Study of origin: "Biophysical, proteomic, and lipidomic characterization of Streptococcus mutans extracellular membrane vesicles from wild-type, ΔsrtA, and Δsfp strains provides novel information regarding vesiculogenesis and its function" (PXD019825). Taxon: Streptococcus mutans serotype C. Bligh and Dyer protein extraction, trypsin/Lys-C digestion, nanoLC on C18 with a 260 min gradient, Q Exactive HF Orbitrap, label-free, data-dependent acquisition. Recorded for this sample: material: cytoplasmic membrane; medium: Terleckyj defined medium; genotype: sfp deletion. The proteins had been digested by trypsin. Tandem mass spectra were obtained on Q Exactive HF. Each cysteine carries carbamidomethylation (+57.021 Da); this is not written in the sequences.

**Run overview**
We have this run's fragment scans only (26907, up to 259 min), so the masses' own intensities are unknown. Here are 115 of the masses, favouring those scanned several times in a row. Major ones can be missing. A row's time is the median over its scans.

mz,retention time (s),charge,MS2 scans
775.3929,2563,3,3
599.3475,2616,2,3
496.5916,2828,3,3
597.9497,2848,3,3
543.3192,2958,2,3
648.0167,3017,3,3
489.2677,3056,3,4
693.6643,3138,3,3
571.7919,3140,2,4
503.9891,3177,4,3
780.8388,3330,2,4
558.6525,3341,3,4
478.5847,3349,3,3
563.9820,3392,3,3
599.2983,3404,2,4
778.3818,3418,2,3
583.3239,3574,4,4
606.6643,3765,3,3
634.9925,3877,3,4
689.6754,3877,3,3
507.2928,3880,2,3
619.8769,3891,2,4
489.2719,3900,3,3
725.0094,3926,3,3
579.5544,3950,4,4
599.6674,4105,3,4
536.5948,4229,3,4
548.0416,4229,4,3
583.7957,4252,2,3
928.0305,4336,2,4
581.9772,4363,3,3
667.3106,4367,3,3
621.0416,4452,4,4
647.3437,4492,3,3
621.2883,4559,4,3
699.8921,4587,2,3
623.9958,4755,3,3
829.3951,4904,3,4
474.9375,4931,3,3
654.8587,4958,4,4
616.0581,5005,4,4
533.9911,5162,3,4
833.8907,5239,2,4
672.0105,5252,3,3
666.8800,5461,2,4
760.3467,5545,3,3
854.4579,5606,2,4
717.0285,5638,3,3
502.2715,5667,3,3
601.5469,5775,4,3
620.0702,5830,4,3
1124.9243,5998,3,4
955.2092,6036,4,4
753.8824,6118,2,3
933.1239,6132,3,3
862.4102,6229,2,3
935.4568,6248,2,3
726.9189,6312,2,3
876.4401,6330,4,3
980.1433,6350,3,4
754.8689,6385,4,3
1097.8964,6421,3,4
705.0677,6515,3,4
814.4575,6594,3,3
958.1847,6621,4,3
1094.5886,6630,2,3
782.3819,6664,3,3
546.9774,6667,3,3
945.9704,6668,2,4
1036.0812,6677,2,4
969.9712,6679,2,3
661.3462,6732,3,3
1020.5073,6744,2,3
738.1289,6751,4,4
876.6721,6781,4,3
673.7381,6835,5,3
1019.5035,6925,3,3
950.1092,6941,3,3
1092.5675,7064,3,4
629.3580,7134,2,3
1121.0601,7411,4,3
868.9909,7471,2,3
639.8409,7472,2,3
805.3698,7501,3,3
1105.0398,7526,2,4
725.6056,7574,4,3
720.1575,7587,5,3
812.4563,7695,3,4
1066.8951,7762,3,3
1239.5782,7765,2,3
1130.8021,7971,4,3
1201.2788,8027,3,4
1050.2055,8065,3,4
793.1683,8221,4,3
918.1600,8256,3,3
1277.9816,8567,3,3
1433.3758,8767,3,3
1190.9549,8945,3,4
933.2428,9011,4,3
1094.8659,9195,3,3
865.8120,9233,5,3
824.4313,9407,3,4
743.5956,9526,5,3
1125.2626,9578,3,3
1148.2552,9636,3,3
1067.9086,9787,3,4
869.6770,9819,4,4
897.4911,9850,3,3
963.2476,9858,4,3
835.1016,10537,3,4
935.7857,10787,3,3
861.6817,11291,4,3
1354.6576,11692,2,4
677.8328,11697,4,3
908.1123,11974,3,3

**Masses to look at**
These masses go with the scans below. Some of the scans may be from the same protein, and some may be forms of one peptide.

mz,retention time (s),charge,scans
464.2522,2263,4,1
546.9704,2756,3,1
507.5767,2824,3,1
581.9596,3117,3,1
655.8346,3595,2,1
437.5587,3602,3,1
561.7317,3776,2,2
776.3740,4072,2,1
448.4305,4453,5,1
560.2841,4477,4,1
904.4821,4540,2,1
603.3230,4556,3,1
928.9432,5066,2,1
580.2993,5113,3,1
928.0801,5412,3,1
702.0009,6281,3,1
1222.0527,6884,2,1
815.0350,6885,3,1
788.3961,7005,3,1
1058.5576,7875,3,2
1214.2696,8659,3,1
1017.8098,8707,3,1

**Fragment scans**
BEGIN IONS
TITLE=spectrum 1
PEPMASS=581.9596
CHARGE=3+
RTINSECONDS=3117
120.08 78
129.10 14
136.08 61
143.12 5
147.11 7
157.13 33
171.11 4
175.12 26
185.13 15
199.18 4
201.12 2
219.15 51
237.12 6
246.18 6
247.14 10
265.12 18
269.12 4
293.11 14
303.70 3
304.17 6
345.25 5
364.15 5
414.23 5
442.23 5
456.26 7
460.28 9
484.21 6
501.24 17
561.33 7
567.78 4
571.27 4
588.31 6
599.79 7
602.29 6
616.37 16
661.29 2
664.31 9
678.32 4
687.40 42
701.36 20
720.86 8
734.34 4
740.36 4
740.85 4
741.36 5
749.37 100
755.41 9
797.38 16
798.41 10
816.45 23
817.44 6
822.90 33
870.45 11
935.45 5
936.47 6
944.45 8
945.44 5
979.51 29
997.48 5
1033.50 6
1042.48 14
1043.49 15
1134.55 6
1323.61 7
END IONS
Proposed peptides: {"VFGIERPEDVTPNDR": "99%"}
From: DNA polymerase I (polI, Q8DVZ5)
Peak assignments:
749.37: y13++
120.08: imm(F)
219.15: a2+
822.90: y14++
175.12: y1+
701.36: y6+
501.24: y4+
1043.49: y9+ isotope
1042.48: y9+
247.14: b2+
664.31: y11++
720.86: y12++
599.79: y10++
456.26: internal GIER
602.29: y5+
484.21: y4-NH3+
304.17: b3+
143.12: internal GI-CO
740.85: y13-NH3++
171.11: internal GI
740.36: y13-H2O++
201.12: internal VT
Apparently also in the isolation window: ALYEAGVDVVK/2 at m/z 582.32, with y1+ 147.11, b2+ 185.13, y2+ 246.18, y3+ 345.25, y6+ 616.37, y7+ 687.40, y8+ 816.45, y9+ 979.51

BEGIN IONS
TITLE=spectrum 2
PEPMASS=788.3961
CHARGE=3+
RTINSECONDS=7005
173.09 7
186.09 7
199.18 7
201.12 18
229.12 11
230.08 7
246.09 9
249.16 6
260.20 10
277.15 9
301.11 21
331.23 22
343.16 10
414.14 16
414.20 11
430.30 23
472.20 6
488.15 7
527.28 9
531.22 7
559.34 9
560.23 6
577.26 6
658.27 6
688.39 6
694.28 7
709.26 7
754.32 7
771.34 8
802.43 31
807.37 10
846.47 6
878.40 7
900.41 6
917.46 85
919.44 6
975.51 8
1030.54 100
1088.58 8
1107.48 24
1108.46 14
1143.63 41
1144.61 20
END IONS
Proposed peptides: {"GGMADVYLANDLILDNEEVAIK": "99%"}
From: Serine/threonine-protein kinase StkP (pknB, A0AAX1K050)
Peak assignments:
1030.54: y9+
917.46: y8+
1143.63: y10+
802.43: y7+
1107.48: b11+
430.30: y4+
331.23: y3+
301.11: internal AND
201.12: internal DL-CO
414.14: b5-H2O+
229.12: internal DL
414.20: internal LAND
260.20: y2+
807.37: b8+
343.16: internal NDL
559.34: y5+
277.15: internal YL
246.09: b3+
186.09: internal AN
694.28: b7+
531.22: b6+
878.40: b9+
230.08: internal ND
900.41: y8-NH3+
688.39: y6+
472.20: internal LDNE

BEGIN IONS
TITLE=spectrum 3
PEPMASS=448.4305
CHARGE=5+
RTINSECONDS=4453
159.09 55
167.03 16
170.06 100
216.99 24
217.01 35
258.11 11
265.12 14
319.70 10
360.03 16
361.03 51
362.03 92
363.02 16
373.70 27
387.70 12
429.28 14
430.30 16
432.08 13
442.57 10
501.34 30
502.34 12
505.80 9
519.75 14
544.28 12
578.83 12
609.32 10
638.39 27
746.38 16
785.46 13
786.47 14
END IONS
Proposed peptides: {"LLHEHGSLEAIYEHIDSFK": "90%"}
From: DNA polymerase I (polI, Q8DVZ5)
Peak assignments:
373.70: y6++
746.38: y6+
519.75: y8++
544.28: b10++
387.70: b7++
609.32: y5+

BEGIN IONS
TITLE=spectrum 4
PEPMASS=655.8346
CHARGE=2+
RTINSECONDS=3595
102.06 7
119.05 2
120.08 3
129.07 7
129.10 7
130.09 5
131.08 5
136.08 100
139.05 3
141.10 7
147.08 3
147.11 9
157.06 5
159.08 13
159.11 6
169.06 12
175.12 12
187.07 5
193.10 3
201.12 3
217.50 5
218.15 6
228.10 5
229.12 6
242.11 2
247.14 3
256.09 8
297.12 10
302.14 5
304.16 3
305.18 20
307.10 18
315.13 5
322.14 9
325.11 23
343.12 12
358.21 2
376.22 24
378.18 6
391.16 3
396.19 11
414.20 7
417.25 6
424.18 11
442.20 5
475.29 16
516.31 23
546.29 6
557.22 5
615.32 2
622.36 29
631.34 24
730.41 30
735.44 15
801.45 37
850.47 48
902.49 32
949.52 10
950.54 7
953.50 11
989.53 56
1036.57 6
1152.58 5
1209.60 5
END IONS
Proposed peptides: {"TGYSTAVDVLER": "99%"}
From: DNA polymerase I (polI, Q8DVZ5)
Peak assignments:
136.08: imm(Y)
989.53: y9+
801.45: y7+
902.49: y8+
730.41: y6+
631.34: y5+
516.31: y4+
159.08: b2+
175.12: y1+
322.14: b3+
102.06: imm(E)
417.25: y3+
131.08: a2+
1209.60: y11+
1152.58: y10+
391.16: b4-H2O+
304.16: y2+
Apparently also in the isolation window: EGSSVDIFVASAK/2 at m/z 655.34, with y1+ 147.11, b2+ 187.07, y2+ 218.15, y3+ 305.18, y6+ 622.36, y7+ 735.44, y8+ 850.47, y10+ 1036.57

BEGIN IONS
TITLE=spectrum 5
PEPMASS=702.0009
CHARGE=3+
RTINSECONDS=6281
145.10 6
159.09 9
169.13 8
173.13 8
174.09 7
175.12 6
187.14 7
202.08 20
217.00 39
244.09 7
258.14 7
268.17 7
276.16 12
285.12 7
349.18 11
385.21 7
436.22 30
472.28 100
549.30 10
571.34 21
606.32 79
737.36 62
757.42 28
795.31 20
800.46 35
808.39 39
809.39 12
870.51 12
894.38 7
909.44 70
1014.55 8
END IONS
Proposed peptides: {"NSTYEEAVSTLTAMGISSSR": "99%"}
From: Serine/threonine-protein kinase StkP (pknB, A0AAX1K050)
Peak assignments:
606.32: y6+
909.44: y9+
737.36: y7+
808.39: y8+
436.22: y4+
202.08: b2+
795.31: b7+
349.18: y3+
549.30: y5+
285.12: b3-H2O+
894.38: b8+
258.14: internal AVS
174.09: a2+
175.12: y1+
Apparently also in the isolation window: TTNLALEYSDQLWVPVEK/3 at m/z 702.70, with y2+ 276.16, y4+ 472.28, y5+ 571.34, y6+ 757.42, y7+ 870.51

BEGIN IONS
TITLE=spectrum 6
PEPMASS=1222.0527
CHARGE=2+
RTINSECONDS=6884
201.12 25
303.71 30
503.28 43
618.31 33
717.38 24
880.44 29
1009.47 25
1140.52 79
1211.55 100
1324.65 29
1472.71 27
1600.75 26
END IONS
Proposed peptides: {"DIGEEDGQQFLAMEYVDGADLK": "90%"}
From: Serine/threonine-protein kinase StkP (pknB, A0AAX1K050)
Peak assignments:
1211.55: y11+
1140.52: y10+
503.28: y5+
618.31: y6+
1324.65: y12+
880.44: y8+
201.12: a2+
1009.47: y9+
717.38: y7+

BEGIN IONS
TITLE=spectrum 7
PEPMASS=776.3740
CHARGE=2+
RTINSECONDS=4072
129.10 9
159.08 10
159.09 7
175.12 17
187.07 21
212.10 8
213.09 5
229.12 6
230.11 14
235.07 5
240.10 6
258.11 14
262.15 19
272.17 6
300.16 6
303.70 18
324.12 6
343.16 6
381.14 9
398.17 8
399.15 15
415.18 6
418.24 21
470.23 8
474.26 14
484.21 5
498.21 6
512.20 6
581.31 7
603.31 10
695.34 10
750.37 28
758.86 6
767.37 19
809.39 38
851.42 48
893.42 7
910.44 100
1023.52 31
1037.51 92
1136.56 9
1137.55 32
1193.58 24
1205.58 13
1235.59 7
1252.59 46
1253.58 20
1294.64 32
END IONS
Proposed peptides: {"DAIDNLTNNYGVSR": "99%"}
From: Serine/threonine-protein kinase StkP (pknB, A0AAX1K050)
Peak assignments:
910.44: y8+
1252.59: y11+
809.39: y7+
1023.52: y9+
187.07: b2+
418.24: y4+
262.15: y2+
767.37: prec-H2O++
175.12: y1+
695.34: y6+
159.08: a2+
581.31: y5+
512.20: b5-NH3+
229.12: internal ID
415.18: b4+
300.16: b3+
343.16: internal IDN

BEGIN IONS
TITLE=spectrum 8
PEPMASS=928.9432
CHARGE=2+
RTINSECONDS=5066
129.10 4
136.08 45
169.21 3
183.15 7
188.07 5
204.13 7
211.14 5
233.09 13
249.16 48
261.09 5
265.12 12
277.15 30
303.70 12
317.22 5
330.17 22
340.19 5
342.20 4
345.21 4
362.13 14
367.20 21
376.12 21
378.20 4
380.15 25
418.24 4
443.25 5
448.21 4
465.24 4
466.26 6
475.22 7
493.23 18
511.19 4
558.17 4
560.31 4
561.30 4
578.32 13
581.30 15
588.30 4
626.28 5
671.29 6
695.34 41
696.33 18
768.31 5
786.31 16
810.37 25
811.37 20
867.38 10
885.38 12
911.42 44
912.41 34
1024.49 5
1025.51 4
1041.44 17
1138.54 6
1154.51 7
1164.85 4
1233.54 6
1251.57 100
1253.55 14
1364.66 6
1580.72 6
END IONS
Proposed peptides: {"LYTDLPLETDDDVYGK": "99%"}
From: DNA polymerase I (polI, Q8DVZ5)
Peak assignments:
1251.57: y11+
249.16: a2+
136.08: imm(Y)
277.15: b2+
380.15: internal YTD
330.17: internal TDL
367.20: y3+
493.23: b4+
1041.44: y9+
581.30: y5+
362.13: internal YTD-H2O
265.12: internal YT
204.13: y2+
1154.51: y10+
475.22: b4-H2O+
183.15: internal LP-CO
1364.66: y12+
671.29: internal PLETDD
466.26: y4+
1580.72: y14+
211.14: internal LP
340.19: internal PLE
626.28: y11++
129.10: y1-H2O+
465.24: a4+
378.20: b3+
588.30: b5-H2O+

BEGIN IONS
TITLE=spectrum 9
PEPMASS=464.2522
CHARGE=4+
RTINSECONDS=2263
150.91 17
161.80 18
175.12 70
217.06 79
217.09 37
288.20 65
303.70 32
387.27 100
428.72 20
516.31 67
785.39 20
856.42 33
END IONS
Proposed peptides: {"KYIQDHAPLSNAEVIR": "90%"}
From: Serine/threonine-protein kinase StkP (pknB, A0AAX1K050)
Peak assignments:
387.27: y3+
175.12: y1+
516.31: y4+
288.20: y2+
856.42: b7+
785.39: b6+
428.72: b7++

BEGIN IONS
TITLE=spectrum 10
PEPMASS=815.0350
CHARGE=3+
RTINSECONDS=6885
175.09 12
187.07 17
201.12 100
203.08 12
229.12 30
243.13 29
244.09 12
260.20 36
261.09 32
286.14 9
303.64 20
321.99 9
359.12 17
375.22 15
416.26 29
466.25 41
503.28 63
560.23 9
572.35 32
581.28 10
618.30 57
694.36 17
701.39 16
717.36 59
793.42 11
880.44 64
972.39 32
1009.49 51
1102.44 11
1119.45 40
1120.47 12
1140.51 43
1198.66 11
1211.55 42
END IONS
The same neutral mass as scan 6, in a different charge state and at about the same time. Recurring here: scan 6's y5+, y6+, y7+, y8+, y9+, y10+ and y11+.
Proposed peptides: {"DIGEEDGQQFLAMEYVDGADLK": "99%"}
From: Serine/threonine-protein kinase StkP (pknB, A0AAX1K050)
Peak assignments:
201.12: a2+
880.44: y8+
503.28: y5+
717.36: y7+
618.30: y6+
1009.49: y9+
1140.51: y10+
1211.55: y11+
1119.45: b10+
260.20: y2+
261.09: internal ME
972.39: b9+
229.12: b2+
359.12: internal DGAD
187.07: internal GE
375.22: y3+
203.08: internal AM
244.09: internal DGA
175.09: internal AM-CO
1102.44: b10-NH3+
286.14: b3+

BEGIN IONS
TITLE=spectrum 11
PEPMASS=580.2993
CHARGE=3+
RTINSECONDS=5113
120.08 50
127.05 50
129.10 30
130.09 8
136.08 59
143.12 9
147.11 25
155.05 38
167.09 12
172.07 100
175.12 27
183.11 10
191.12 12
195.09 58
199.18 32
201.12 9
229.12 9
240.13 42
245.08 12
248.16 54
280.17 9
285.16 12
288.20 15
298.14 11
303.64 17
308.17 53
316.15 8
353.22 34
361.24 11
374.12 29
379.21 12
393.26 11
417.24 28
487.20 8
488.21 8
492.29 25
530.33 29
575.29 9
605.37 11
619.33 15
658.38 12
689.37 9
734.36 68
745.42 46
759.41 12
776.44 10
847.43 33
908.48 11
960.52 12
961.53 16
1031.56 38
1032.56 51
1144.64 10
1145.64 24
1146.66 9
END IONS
Proposed peptides: {"ESVLLSSDYSQIELR": "99%"}
From: DNA polymerase I (polI, Q8DVZ5)
Peak assignments:
136.08: imm(Y)
745.42: y6+
530.33: y4+
417.24: y3+
175.12: y1+
288.20: y2+
658.38: y5+
298.14: b3-H2O+
908.48: y7+
316.15: b3+
Apparently also in the isolation window: GNLIGHIALIDEEITK/3 at m/z 579.33, with y1+ 147.11, b2+ 172.07, y2+ 248.16, b3+ 285.16, y3+ 361.24, y5+ 619.33, y6+ 734.36, b8+ 776.44, y8+ 960.52, y9+ 1031.56, y10+ 1144.64

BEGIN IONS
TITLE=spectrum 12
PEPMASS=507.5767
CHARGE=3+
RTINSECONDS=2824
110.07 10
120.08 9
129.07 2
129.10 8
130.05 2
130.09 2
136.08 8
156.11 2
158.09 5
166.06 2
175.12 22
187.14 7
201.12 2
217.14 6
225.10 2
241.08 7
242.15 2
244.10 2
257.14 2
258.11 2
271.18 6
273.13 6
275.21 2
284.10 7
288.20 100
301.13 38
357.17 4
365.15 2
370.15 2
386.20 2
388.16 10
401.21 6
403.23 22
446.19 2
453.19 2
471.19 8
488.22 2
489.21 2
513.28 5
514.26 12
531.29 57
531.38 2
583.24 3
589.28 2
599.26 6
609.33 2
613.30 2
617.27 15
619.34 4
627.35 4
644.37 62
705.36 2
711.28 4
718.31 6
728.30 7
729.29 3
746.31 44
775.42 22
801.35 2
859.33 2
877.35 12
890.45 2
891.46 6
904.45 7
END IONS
Proposed peptides: {"YHSTQEMLQDLR": "99%"}
From: Serine/threonine-protein kinase StkP (pknB, A0AAX1K050)
Peak assignments:
288.20: y2+
644.37: y5+
531.29: y4+
746.31: b6+
301.13: b2+
403.23: y3+
775.42: y6+
175.12: y1+
617.27: b5+
514.26: y4-NH3+
877.35: b7+
388.16: b3+
110.07: imm(H)
471.19: b4-H2O+
136.08: imm(Y)
728.30: b6-H2O+
904.45: y7+
271.18: y2-NH3+
273.13: a2+
718.31: a6+
599.26: b5-H2O+
158.09: y1-NH3+
513.28: y4-H2O+
357.17: internal LQD
627.35: y5-NH3+
729.29: b6-NH3+
257.14: y4-H2O++
386.20: y3-NH3+
225.10: internal HS
242.15: internal LQ
370.15: b3-H2O+
489.21: b4+
446.19: internal STQE
365.15: b6-NH3++
488.22: internal MLQD
258.11: internal QE
859.33: b7-H2O+

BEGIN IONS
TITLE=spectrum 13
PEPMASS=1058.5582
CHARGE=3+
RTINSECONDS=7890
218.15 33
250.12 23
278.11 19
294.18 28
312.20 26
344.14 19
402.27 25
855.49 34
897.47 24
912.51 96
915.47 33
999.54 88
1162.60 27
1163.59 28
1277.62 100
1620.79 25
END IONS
Proposed peptides: {"TLATIDTQAPITITLDDIDYSGPQLDALAK": "90%"}
From: DNA polymerase I (polI, Q8DVZ5)
Peak assignments:
1277.62: y12+
912.51: y9+
999.54: y10+
855.49: y8+
218.15: y2+
915.47: b9+
1163.59: y11+ isotope
1162.60: y11+
1620.79: y15+
402.27: y4+
897.47: b9-H2O+
344.14: internal LDD

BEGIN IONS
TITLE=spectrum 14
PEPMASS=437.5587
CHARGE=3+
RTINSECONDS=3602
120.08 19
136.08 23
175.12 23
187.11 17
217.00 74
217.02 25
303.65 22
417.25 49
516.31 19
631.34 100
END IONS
Same neutral mass as scan 4, at another charge and at about the same time. Shared peaks include that scan's y1+, y3+, y4+ and y5+.
Proposed peptides: {"TGYSTAVDVLER": "90%"}
From: DNA polymerase I (polI, Q8DVZ5)
Peak assignments:
631.34: y5+
417.25: y3+
136.08: imm(Y)
175.12: y1+
516.31: y4+

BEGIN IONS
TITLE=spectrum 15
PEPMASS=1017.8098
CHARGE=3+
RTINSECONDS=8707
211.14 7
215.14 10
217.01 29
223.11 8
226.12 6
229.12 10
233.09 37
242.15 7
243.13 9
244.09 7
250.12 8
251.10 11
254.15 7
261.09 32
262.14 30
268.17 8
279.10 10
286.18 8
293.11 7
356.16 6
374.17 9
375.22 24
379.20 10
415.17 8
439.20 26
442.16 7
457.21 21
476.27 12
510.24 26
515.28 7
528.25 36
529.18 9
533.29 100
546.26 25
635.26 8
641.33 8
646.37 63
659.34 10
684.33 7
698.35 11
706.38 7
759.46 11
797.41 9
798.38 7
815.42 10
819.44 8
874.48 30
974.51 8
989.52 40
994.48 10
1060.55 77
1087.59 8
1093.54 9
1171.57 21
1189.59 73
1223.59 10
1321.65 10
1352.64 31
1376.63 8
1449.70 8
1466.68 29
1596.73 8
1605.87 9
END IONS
Proposed peptides: {"EMLTALGVSYYDLENYEADDIIGTLDK": "90%"}
From: DNA polymerase I (polI, Q8DVZ5)
Peak assignments:
533.29: y5+
1060.55: y10+
1189.59: y11+
646.37: y6+
989.52: y9+
233.09: a2+
528.25: b5-H2O+
261.09: b2+
1352.64: y12+
262.14: y2+
874.48: y8+
1466.68: y13+
546.26: b5+
375.22: y3+
457.21: b4-H2O+
1171.57: y11-H2O+
476.27: y4+
251.10: internal SY
759.46: y7+
698.35: b7-H2O+
815.42: b8+
229.12: internal DL
659.34: b6+
279.10: internal YD
215.14: internal LT
374.17: b3+
797.41: b8-H2O+
243.13: internal LE
641.33: b6-H2O+
1449.70: y13-NH3+
223.11: internal SY-CO
242.15: internal ALG
442.16: internal YYD
798.38: y14++
293.11: internal YE
515.28: y5-H2O+
244.09: internal EN
356.16: b3-H2O+

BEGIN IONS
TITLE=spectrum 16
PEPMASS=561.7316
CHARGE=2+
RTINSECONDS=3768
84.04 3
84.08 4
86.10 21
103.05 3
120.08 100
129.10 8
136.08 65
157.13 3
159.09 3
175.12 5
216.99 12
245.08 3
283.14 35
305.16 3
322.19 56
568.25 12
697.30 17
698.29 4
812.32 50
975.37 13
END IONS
Proposed peptides: {"FYDEMDFR": "99%"}
From: DNA polymerase I (polI, Q8DVZ5)
Peak assignments:
120.08: imm(F)
136.08: imm(Y)
322.19: y2+
812.32: y6+
283.14: a2+
697.30: y5+
568.25: y4+
175.12: y1+
84.04: imm(E-H2O)
245.08: internal DE
305.16: y2-NH3+

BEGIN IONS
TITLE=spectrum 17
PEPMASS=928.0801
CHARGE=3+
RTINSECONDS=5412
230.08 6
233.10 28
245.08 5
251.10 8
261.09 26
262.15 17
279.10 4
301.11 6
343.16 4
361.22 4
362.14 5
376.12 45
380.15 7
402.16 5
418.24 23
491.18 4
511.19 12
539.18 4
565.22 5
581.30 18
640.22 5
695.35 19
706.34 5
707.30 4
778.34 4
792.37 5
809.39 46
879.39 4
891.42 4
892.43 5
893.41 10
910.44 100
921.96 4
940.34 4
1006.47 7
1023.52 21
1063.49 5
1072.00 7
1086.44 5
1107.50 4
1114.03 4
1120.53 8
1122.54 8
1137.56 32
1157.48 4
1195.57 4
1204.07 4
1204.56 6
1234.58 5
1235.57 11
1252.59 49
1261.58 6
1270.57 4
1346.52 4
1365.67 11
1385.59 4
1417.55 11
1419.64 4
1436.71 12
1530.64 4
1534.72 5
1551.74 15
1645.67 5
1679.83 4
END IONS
Compared with scan 7, the neutral mass is about 1230.49 Da heavier. Shared peaks include that scan's y2+, y4+, y5+, y6+, y7+, y8+, y9+ and y11+. Moved by the same mass: scan 7's b2+ to 1417.55 (b12+ here), b3+ to 1530.64 (b13+ here), b4+ to 1645.67 (b14+ here).
Proposed peptides: {"MEDYTGQDYKDAIDNLTNNYGVSR": "99%"}
From: Serine/threonine-protein kinase StkP (pknB, A0AAX1K050)
Peak assignments:
910.44: y8+
1252.59: y11+
809.39: y7+
376.12: b3+
1137.56: y10+
233.10: a2+
261.09: b2+
418.24: y4+
1023.52: y9+
695.35: y6+
581.30: y5+
262.15: y2+
1551.74: y14+
511.19: a4+
1436.71: y13+
1365.67: y12+
1235.57: y11-NH3+
1417.55: b12+
893.41: y8-NH3+
1122.54: y20++
251.10: internal DY-CO
1120.53: y10-NH3+
1072.00: y19++
380.15: internal DYT
301.11: internal GQD
1261.58: y22++
230.08: internal DN
1534.72: y14-NH3+
245.08: internal ED
792.37: y7-NH3+
402.16: internal TGQD
362.14: internal DYT-H2O
1234.58: y11-H2O+
1645.67: b14+
640.22: b5+
892.43: y8-H2O+
1063.49: y19-NH3++
1346.52: b11+
279.10: internal DY
921.96: y16++
1679.83: y15+
1114.03: y20-NH3++
343.16: internal IDN
539.18: b4+
361.22: y3+
1530.64: b13+
940.34: b8+
1204.07: y21++

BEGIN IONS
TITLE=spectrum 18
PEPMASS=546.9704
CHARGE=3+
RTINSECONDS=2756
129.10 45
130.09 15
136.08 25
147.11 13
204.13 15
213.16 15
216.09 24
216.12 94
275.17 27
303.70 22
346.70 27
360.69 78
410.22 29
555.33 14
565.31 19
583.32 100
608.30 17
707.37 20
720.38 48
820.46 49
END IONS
Proposed peptides: {"RVEPTHVLVAFDAGK": "99%"}
From: DNA polymerase I (polI, Q8DVZ5)
Peak assignments:
583.32: b5+
360.69: b6++
820.46: y8+
720.38: b6+
129.10: y1-H2O+
410.22: b7++
275.17: y3+
707.37: y7+
565.31: b5-H2O+
608.30: y6+
204.13: y2+
130.09: y1-NH3+
213.16: internal VL
555.33: a5+
147.11: y1+

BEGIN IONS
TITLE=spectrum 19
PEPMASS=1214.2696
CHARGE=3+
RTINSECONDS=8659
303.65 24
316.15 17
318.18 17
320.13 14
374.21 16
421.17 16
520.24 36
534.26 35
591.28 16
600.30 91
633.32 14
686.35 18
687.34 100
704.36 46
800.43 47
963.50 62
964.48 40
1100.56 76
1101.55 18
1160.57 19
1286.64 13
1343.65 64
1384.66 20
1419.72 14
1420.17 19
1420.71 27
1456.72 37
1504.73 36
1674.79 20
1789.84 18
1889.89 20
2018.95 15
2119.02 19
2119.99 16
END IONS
Proposed peptides: {"VTDFGIAVAFAETSLTQTNSMLGSVHYLSPEQAR": "90%"}
From: Serine/threonine-protein kinase StkP (pknB, A0AAX1K050)
Peak assignments:
687.34: y6+
600.30: y5+
1100.56: y9+
1343.65: y12+
963.50: y8+
800.43: y7+
704.36: b7+
1456.72: y13+
520.24: b5+
1504.73: y28++
1674.79: y15+
1889.89: y17+
2119.02: y19+
686.35: b7-H2O+
316.15: b3+
318.18: internal FGI
421.17: internal TDFG
374.21: y3+
633.32: b6+
1286.64: y11+

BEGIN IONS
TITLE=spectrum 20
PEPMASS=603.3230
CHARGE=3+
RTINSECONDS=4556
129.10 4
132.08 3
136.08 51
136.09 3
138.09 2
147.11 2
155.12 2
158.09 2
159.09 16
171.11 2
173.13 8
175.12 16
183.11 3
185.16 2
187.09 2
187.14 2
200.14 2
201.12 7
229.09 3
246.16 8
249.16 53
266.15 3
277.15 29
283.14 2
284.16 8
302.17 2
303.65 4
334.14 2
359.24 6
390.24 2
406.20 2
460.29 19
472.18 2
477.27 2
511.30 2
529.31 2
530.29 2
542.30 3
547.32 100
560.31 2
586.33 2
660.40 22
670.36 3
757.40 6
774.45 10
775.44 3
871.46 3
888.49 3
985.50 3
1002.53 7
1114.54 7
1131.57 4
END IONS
Proposed peptides: {"YLLSTVENNNISTIAR": "99%"}
From: DNA polymerase I (polI, Q8DVZ5)
Peak assignments:
547.32: y5+
249.16: a2+
136.08: imm(Y)
277.15: b2+
660.40: y6+
460.29: y4+
175.12: y1+
774.45: y7+
284.16: internal LST-H2O
173.13: internal LS-CO
246.16: y2+
201.12: internal LS
1114.54: y10-NH3+
1002.53: y9+
757.40: y14-H2O++
359.24: y3+
1131.57: y10+
888.49: y8+
985.50: y9-NH3+
183.11: internal LS-H2O
229.09: internal NN
871.46: y8-NH3+
302.17: internal LST
560.31: b5-H2O+
472.18: internal ENNN
530.29: y5-NH3+
477.27: b4+
529.31: y5-H2O+
390.24: b3+
158.09: y1-NH3+

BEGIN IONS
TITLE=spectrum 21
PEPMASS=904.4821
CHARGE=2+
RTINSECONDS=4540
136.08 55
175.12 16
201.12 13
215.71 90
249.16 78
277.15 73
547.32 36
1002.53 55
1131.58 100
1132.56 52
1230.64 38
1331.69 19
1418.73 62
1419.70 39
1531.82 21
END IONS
Same neutral mass as scan 20, at another charge and at about the same time. The peaks in common include that scan's b2+, y1+, y5+, y9+ and y10+.
Proposed peptides: {"YLLSTVENNNISTIAR": "99%"}
From: DNA polymerase I (polI, Q8DVZ5)
Peak assignments:
1131.58: y10+
249.16: a2+
277.15: b2+
1418.73: y13+
136.08: imm(Y)
1002.53: y9+
1230.64: y11+
547.32: y5+
1531.82: y14+
1331.69: y12+
175.12: y1+
201.12: internal LS

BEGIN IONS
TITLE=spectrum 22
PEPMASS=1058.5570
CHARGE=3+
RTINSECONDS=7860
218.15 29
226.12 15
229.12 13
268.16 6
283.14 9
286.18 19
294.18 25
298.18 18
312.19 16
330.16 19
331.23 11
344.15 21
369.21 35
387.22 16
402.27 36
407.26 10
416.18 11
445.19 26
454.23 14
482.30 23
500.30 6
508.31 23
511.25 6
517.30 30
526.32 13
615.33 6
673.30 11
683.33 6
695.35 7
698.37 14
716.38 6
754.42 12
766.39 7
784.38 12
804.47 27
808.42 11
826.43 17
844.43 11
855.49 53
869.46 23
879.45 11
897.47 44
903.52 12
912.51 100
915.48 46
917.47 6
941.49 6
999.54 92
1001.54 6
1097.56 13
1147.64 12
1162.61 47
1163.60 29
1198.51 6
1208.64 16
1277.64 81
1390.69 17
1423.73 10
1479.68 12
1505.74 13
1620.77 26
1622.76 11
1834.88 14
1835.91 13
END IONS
Same precursor as scan 13. The peaks in common include that scan's y2+, y4+, y8+, y9+, y10+, y11+, y12+ and y15+.
Proposed peptides: {"TLATIDTQAPITITLDDIDYSGPQLDALAK": "99%"}
From: DNA polymerase I (polI, Q8DVZ5)
Peak assignments:
912.51: y9+
999.54: y10+
1277.64: y12+
855.49: y8+
1162.61: y11+
915.48: b9+
897.47: b9-H2O+
402.27: y4+
369.21: b4-H2O+
517.30: y5+
218.15: y2+
445.19: internal TLDD
1620.77: y15+
294.18: internal PIT-H2O
482.30: b5-H2O+
344.15: internal LDD
330.16: internal TID
286.18: b3+
826.43: b8-H2O+
312.19: internal PIT
387.22: b4+
1208.64: b12-H2O+
226.12: internal PQ
454.23: internal PQLD
1834.88: y17+
698.37: b7-H2O+
526.32: internal PITIT
1505.74: y14+
229.12: internal ID
331.23: y3+
416.18: internal DTQA
844.43: b8+
283.14: internal GPQ
500.30: b5+
615.33: b6+
716.38: b7+
268.16: b3-H2O+

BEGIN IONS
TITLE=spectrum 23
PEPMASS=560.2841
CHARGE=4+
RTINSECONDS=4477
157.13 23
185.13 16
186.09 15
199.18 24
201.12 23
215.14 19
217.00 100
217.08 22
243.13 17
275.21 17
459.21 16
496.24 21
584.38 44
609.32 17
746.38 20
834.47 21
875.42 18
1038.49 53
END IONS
Proposed peptides: {"LLHEHGSLEAIYEHIDSFK": "90%"}
From: DNA polymerase I (polI, Q8DVZ5)
Peak assignments:
1038.49: y8+
199.18: a2+
496.24: y4+
746.38: y6+
875.42: y7+
609.32: y5+

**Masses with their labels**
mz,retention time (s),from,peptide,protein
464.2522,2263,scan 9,KYIQDHAPLSNAEVIR,pknB
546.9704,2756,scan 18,RVEPTHVLVAFDAGK,polI
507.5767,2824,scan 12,YHSTQEMLQDLR,pknB
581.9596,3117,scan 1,VFGIERPEDVTPNDR,polI
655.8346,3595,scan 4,TGYSTAVDVLER,polI
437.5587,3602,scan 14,TGYSTAVDVLER,polI
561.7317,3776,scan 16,FYDEMDFR,polI
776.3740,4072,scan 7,DAIDNLTNNYGVSR,pknB
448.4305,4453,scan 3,LLHEHGSLEAIYEHIDSFK,polI
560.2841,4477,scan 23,LLHEHGSLEAIYEHIDSFK,polI
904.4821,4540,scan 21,YLLSTVENNNISTIAR,polI
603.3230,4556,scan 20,YLLSTVENNNISTIAR,polI
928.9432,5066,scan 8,LYTDLPLETDDDVYGK,polI
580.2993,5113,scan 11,ESVLLSSDYSQIELR,polI
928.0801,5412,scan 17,MEDYTGQDYKDAIDNLTNNYGVSR,pknB
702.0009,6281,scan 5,NSTYEEAVSTLTAMGISSSR,pknB
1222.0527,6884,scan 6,DIGEEDGQQFLAMEYVDGADLK,pknB
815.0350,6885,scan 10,DIGEEDGQQFLAMEYVDGADLK,pknB
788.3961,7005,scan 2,GGMADVYLANDLILDNEEVAIK,pknB
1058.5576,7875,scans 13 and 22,TLATIDTQAPITITLDDIDYSGPQLDALAK,polI
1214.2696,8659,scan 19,VTDFGIAVAFAETSLTQTNSMLGSVHYLSPEQAR,pknB
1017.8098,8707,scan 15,EMLTALGVSYYDLENYEADDIIGTLDK,polI

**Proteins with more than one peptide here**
- Scans 1, 3, 4, 8, 11, 13, 14, 15, 16, 18, 20, 21, 22 and 23: 10 peptides of DNA polymerase I (polI, Q8DVZ5). These scans cover residues 54-68, 99-125, 211-229, 249-286, 400-431, 554-565, 647-661 and 690-704 of its 878 residues.
- Scans 2, 5, 6, 7, 9, 10, 12, 17 and 19: 8 peptides of Serine/threonine-protein kinase StkP (pknB, A0AAX1K050). These scans cover residues 21-42, 78-115, 152-185, 259-270, 439-462 and 513-532 of its 616 residues.